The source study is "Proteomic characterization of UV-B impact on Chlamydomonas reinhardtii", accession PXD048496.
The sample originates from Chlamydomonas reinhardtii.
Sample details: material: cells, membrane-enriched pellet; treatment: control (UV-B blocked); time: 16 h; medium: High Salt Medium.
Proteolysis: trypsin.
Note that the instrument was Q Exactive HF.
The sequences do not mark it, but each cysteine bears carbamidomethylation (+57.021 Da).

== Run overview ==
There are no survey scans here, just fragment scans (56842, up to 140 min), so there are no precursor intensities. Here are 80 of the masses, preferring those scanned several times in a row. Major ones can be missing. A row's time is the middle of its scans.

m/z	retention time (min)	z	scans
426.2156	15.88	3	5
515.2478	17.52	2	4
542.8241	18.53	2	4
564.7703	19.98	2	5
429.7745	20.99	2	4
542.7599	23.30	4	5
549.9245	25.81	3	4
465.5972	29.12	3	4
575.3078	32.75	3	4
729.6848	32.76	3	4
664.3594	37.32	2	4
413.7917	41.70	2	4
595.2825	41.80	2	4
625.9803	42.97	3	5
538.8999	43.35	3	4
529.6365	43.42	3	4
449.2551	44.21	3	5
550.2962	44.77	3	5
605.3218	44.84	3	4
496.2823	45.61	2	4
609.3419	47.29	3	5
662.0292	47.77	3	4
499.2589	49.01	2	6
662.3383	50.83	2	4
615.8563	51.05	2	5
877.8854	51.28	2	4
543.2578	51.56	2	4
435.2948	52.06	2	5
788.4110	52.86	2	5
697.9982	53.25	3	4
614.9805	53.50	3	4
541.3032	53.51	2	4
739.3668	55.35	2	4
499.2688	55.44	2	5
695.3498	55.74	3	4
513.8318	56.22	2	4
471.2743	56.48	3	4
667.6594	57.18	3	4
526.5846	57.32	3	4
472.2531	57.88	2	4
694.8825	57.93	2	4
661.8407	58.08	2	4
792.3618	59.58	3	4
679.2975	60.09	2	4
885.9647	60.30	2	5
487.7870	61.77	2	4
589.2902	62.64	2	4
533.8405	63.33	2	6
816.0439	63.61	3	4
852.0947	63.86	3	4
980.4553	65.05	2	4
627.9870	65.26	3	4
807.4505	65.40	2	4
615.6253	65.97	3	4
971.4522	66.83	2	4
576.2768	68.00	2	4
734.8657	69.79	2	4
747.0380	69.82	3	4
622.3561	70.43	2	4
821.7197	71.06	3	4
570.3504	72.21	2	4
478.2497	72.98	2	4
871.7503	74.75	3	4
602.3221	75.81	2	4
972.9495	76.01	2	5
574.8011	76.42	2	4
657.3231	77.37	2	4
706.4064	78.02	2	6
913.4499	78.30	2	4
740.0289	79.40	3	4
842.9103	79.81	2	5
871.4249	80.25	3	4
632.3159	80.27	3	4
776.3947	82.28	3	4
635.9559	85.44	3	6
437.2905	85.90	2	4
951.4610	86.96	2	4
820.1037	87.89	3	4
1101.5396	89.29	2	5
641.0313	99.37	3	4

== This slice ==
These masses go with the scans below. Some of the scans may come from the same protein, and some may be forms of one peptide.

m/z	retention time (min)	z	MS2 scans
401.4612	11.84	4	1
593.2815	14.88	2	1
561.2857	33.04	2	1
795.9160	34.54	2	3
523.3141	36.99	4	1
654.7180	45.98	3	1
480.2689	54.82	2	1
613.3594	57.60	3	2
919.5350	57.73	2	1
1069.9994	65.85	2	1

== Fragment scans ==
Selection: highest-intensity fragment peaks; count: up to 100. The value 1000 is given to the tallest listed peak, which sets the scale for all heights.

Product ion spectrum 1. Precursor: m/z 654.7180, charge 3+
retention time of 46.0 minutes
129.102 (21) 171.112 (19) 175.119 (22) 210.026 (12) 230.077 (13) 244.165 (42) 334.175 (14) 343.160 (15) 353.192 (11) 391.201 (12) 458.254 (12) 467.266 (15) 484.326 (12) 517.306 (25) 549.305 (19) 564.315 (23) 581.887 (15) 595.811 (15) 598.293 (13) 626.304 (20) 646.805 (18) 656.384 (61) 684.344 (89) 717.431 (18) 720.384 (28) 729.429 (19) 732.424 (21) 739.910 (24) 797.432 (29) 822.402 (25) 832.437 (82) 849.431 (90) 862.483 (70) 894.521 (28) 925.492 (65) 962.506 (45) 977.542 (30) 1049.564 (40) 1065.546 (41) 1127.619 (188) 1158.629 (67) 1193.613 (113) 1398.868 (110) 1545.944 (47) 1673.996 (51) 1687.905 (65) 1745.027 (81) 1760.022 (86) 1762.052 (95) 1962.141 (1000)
Assigned peaks:
* 175.119 = y1
* 484.326 = y4
* 1762.052 = y16
* 894.521 = b17^2
* 1398.868 = y13-17
* 1545.944 = y14-17
* 1673.996 = y15-17
* 1745.027 = y16-17
* 1962.141 = precursor
Peptide matches:
* AEAQFPRPAAGLLRPIVR (60%)
* other (40%)
Source protein: 60S ribosomal protein L13 (CHLRE_14g630100v5, A8IUV7), if the peptide is right

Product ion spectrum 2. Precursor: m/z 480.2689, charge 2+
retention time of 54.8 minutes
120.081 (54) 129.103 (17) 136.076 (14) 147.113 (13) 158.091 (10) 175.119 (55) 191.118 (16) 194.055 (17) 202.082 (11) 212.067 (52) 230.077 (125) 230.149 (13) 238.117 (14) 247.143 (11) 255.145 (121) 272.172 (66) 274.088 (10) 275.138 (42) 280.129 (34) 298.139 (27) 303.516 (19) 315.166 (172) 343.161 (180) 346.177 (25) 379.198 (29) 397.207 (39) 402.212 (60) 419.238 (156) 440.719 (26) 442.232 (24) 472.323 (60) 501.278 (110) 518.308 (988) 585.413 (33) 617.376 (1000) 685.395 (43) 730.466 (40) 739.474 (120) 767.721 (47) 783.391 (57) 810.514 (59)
Assigned peaks:
* 175.119 = y1
* 272.172 = y2
* 419.238 = y3
* 518.308 = y4
* 617.376 = y5
* 730.466 = y6
* 230.077 = b2
* 343.161 = b3
* 442.232 = b4
* 158.091 = y1-17
* 255.145 = y2-17
* 402.212 = y3-17
* 501.278 = y4-17
* 212.067 = b2-18
* 202.082 = a2
* 315.166 = a3
* 247.143 = int VF
* 120.081 = Imm-F
Peptide matches:
* (+27.99)-SNLVVFPR (90%)
Source protein: 60S ribosomal protein L13 (CHLRE_14g630100v5, A8IUV7)

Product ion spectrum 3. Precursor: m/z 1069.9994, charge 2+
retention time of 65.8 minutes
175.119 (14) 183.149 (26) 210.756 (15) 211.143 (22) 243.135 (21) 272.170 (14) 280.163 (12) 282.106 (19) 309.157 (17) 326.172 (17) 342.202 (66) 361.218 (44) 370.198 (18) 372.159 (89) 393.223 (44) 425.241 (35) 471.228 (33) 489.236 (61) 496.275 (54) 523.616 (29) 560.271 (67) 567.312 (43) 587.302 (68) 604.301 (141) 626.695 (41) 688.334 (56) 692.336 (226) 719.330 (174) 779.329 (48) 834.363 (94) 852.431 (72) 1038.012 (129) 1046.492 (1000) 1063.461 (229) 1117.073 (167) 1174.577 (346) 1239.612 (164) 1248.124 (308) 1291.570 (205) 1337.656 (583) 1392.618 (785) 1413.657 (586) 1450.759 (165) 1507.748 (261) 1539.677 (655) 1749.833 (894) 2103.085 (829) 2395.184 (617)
Assigned peaks:
* 175.119 = y1
* 361.218 = y3
* 604.301 = y5
* 719.330 = y6
* 834.363 = y7
* 1063.461 = y9
* 1291.570 = y11
* 1392.618 = y12
* 1539.677 = y13
* 1749.833 = y15
* 243.135 = b2
* 326.172 = b3-64
* 372.159 = b3-18
Peptide matches:
* ELM(+15.99)PLFTDLTQDDQDSVR (99%)
Source protein: Phosphatase PP2A regulatory subunit A/Splicing factor 3B subunit 1-like HEAT repeat domain-containing protein (CHLRE_11g477300v5, A0A2K3D8G0)

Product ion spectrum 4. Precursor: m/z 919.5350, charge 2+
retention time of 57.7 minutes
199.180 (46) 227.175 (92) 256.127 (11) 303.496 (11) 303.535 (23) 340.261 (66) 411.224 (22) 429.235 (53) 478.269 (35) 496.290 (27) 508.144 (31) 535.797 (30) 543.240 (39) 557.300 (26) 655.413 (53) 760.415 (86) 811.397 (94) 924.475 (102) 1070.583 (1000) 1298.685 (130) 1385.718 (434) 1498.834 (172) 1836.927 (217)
Assigned peaks:
* 760.415 = y7
* 1070.583 = y10
* 535.797 = y10^2
* 1298.685 = y12
* 1385.718 = y13
* 1498.834 = y14
* 227.175 = b2
* 340.261 = b3
* 655.413 = b6
* 429.235 = y4-17
* 557.300 = y5-18
* 478.269 = y9-18^2
* 199.180 = a2
* 496.290 = int PNVGK
Peptide matches:
* IILISDIPNVGKEGEIK (90%)
Source protein: Large ribosomal subunit protein bL9c (CHLRE_12g556050v5, A0A2K3D5T7)

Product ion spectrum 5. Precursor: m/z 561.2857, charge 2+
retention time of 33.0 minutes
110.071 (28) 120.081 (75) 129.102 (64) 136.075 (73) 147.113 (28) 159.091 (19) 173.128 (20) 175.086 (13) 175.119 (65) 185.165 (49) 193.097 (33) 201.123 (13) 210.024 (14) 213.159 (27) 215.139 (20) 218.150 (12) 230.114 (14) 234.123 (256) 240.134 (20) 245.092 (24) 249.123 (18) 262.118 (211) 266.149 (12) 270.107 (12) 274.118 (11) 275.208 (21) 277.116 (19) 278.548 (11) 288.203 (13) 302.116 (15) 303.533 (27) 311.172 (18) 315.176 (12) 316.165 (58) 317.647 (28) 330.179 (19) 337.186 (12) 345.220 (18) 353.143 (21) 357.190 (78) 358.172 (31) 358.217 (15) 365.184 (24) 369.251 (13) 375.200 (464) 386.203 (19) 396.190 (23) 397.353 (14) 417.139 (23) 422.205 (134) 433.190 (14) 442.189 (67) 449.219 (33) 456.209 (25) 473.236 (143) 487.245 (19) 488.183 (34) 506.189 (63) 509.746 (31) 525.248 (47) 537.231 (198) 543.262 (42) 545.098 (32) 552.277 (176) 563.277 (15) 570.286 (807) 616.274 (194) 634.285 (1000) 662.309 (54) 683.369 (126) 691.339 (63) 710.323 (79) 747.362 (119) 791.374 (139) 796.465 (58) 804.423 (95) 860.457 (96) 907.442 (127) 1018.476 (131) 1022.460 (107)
Assigned peaks:
* 147.113 = y1
* 218.150 = y2
* 365.184 = y3
* 422.205 = y4
* 537.231 = y5
* 634.285 = y6
* 317.647 = y6^2
* 747.362 = y7
* 860.457 = y8
* 262.118 = b2
* 375.200 = b3
* 129.102 = y1-18
* 201.123 = y2-17
* 473.236 = y5-64
* 570.286 = y6-64
* 683.369 = y7-64
* 245.092 = b2-17
* 357.190 = b3-18
* 358.172 = b3-17
* 234.123 = a2
* 552.277 = precursor-18^2
* 270.107 = int PN(+0.98)G
* 488.183 = int PN(+0.98)GM(+15.99)A
* 120.081 = Imm-F
Peptide matches:
* NFLLPN(+0.98)GM(+15.99)AK (99%)
Source protein: Large ribosomal subunit protein bL9c (CHLRE_12g556050v5, A0A2K3D5T7)

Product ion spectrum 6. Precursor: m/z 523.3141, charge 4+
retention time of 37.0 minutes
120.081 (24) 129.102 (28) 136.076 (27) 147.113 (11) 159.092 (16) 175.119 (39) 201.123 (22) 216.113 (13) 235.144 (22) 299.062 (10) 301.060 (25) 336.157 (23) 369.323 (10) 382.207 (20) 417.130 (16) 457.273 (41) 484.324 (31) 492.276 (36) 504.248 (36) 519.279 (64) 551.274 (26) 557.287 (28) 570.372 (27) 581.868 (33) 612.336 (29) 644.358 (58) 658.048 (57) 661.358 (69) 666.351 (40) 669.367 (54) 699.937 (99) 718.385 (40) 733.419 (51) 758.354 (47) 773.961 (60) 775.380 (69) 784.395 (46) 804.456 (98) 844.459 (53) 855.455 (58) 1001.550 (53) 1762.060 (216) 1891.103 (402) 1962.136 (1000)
Assigned peaks:
* 175.119 = y1
* 484.324 = y4
* 1762.060 = y16
* 1891.103 = y17
* 1962.136 = y18
* 669.367 = b13^2
* 699.937 = y13-17^2
* 382.207 = b4-18
* 120.081 = Imm-F
Peptide matches:
* KAEAQFPRPAAGLLRPIVR (90%)
Source protein: 60S ribosomal protein L13 (CHLRE_14g630100v5, A8IUV7)

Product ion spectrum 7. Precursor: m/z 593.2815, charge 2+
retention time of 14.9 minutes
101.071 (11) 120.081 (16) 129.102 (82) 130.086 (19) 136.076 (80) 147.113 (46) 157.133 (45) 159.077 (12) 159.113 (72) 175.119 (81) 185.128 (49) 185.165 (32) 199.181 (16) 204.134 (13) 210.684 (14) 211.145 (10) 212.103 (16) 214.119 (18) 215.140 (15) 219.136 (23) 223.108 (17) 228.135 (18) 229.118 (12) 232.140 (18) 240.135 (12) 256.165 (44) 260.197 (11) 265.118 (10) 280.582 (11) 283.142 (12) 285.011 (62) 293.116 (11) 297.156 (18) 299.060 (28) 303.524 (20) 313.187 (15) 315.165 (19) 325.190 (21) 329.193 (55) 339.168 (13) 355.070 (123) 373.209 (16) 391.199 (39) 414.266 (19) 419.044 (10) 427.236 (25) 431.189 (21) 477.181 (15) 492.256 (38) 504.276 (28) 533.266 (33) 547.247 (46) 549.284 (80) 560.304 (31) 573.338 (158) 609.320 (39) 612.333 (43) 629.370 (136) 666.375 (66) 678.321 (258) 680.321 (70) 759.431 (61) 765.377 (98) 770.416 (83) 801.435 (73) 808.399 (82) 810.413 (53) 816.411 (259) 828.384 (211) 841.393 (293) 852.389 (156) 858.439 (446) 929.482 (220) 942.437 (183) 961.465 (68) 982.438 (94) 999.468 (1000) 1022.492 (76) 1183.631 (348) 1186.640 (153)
Assigned peaks:
* 175.119 = y1
* 549.284 = y4
* 678.321 = y5
* 841.393 = y6
* 942.437 = y7
* 999.468 = y8
* 982.438 = y8-17
* 159.113 = a2
* 136.076 = Imm-Y
Peptide matches:
* SVGTYECTIR (99%)
Source protein: Large ribosomal subunit protein bL9c (CHLRE_12g556050v5, A0A2K3D5T7)

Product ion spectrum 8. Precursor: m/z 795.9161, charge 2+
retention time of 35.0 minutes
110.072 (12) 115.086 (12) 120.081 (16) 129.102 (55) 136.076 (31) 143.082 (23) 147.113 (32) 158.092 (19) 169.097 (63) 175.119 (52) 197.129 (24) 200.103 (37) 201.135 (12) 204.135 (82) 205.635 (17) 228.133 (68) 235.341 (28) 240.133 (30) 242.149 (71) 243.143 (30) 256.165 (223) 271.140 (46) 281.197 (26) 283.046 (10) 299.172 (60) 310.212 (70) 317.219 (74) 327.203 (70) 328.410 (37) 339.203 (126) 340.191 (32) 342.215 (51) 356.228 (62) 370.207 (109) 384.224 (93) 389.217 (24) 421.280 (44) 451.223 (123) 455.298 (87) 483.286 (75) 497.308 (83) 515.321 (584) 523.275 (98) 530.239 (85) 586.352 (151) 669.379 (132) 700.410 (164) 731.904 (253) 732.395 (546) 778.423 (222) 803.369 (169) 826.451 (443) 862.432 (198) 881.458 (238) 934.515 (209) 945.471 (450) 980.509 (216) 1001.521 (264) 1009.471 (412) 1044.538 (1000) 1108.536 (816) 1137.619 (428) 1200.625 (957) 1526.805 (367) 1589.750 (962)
Assigned peaks:
* 147.113 = y1
* 204.135 = y2
* 317.219 = y3
* 515.321 = y5
* 586.352 = y6
* 862.432 = y8
* 1009.471 = y9
* 1108.536 = y10
* 143.082 = b2
* 256.165 = b3
* 327.203 = b4
* 384.224 = b5
* 483.286 = b6
* 129.102 = y1-18
* 497.308 = y5-18
* 945.471 = y9-64
* 1044.538 = y10-64
* 1200.625 = y12-64
* 115.086 = a2
* 356.228 = a5
* 455.298 = a6
* 228.133 = int AGV
* 242.149 = int LAG
Peptide matches:
* AALAGVVM(+15.99)EM(+15.99)APTLGK (99%)
Source protein: Phosphatase PP2A regulatory subunit A/Splicing factor 3B subunit 1-like HEAT repeat domain-containing protein (CHLRE_11g477300v5, A0A2K3D8G0)

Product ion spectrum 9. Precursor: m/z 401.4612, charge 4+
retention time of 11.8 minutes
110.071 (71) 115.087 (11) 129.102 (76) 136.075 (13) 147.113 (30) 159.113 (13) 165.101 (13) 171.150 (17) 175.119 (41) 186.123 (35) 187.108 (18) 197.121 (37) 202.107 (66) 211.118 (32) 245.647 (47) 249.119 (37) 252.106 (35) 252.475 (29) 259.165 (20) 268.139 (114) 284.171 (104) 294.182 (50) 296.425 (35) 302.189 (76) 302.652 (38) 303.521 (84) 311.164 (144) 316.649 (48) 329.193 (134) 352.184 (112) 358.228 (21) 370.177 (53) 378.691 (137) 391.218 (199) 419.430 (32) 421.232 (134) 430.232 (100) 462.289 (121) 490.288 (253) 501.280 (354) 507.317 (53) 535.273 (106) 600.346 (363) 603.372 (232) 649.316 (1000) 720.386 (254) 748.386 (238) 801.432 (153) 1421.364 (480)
Assigned peaks:
* 147.113 = y1
* 294.182 = y2
* 378.691 = y6^2
* 284.171 = b2
* 421.232 = b3
* 211.118 = b3^2
* 535.273 = b4
* 268.139 = b4^2
* 649.316 = b5
* 748.386 = b6
* 129.102 = y1-18
* 370.177 = y6-17^2
* 316.649 = b5-17^2
* 720.386 = a6
* 110.071 = Imm-H
Peptide matches:
* (+27.99)-VRHNNVVPNNHFK (85%)
* other (15%)
Source protein: 60S ribosomal protein L13 (CHLRE_14g630100v5, A8IUV7)

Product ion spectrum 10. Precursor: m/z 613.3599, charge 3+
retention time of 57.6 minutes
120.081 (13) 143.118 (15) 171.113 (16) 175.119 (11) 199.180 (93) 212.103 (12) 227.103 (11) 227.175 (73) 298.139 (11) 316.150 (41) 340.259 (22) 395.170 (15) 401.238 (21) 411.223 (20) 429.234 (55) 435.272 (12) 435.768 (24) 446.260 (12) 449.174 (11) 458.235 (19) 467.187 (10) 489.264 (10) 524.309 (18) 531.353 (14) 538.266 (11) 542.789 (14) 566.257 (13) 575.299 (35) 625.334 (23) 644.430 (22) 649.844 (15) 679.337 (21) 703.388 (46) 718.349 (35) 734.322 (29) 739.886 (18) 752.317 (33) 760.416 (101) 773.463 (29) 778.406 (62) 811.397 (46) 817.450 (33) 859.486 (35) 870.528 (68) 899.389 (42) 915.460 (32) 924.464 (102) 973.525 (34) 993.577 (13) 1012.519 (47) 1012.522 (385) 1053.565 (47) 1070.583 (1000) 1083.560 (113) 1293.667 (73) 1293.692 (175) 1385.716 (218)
Same neutral mass as scan 4, at another charge and at about the same time. Recurring here: that scan's b2, b3, y7, y10 and y13.
Assigned peaks:
* 446.260 = y4
* 575.299 = y5
* 703.388 = y6
* 760.416 = y7
* 859.486 = y8
* 973.525 = y9
* 1070.583 = y10
* 649.844 = y12^2
* 1385.716 = y13
* 227.175 = b2
* 340.259 = b3
* 429.234 = y4-17
* 1053.565 = y10-17
* 199.180 = a2
* 212.103 = int PN
* 298.139 = int ISD-18
* 316.150 = int ISD
Peptide matches:
* IILISDIPNVGKEGEIK (99%)
Source protein: Large ribosomal subunit protein bL9c (CHLRE_12g556050v5, A0A2K3D5T7)
Further peaks fit a co-eluting peptide: AVVSGGAPLAPHVEDFLR, 3+, precursor 612.33. Ions: b2 171.113, y1 175.119, y3 435.272, y5 679.337, y6 778.406, y7 915.460, y8 1012.519, y9 1083.560, y11 1293.692

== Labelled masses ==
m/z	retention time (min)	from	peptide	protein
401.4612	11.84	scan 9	(+27.99)-VRHNNVVPNNHFK	60S ribosomal protein L13 (A8IUV7)
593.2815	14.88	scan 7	SVGTYECTIR	Large ribosomal subunit protein bL9c (A0A2K3D5T7)
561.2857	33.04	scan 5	NFLLPN(+0.98)GM(+15.99)AK	Large ribosomal subunit protein bL9c (A0A2K3D5T7)
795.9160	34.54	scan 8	AALAGVVM(+15.99)EM(+15.99)APTLGK	Phosphatase PP2A regulatory subunit A/Splicing factor 3B subunit 1-like HEAT repeat domain-containing protein (A0A2K3D8G0)
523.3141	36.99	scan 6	KAEAQFPRPAAGLLRPIVR	60S ribosomal protein L13 (A8IUV7)
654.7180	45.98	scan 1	AEAQFPRPAAGLLRPIVR (uncertain)	60S ribosomal protein L13 (A8IUV7), if the peptide is right
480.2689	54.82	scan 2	(+27.99)-SNLVVFPR	60S ribosomal protein L13 (A8IUV7)
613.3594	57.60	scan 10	IILISDIPNVGKEGEIK	Large ribosomal subunit protein bL9c (A0A2K3D5T7)
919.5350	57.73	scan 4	IILISDIPNVGKEGEIK	Large ribosomal subunit protein bL9c (A0A2K3D5T7)
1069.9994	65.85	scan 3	ELM(+15.99)PLFTDLTQDDQDSVR	Phosphatase PP2A regulatory subunit A/Splicing factor 3B subunit 1-like HEAT repeat domain-containing protein (A0A2K3D8G0)

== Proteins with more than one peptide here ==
- Scans 2, 6 and 9: 3 peptides of 60S ribosomal protein L13 (CHLRE_14g630100v5, A8IUV7). These scans cover residues 2-14, 41-59 and 121-128 of its 218 residues. Scan 1 may belong here too.
- Scans 3 and 8: 2 peptides of Phosphatase PP2A regulatory subunit A/Splicing factor 3B subunit 1-like HEAT repeat domain-containing protein (CHLRE_11g477300v5, A0A2K3D8G0). These scans cover residues 201-218 and 336-351 of its 585 residues.
- Scans 4, 5, 7 and 10: 3 peptides of Large ribosomal subunit protein bL9c (CHLRE_12g556050v5, A0A2K3D5T7). These scans cover residues 39-55, 64-73 and 159-168 of its 200 residues.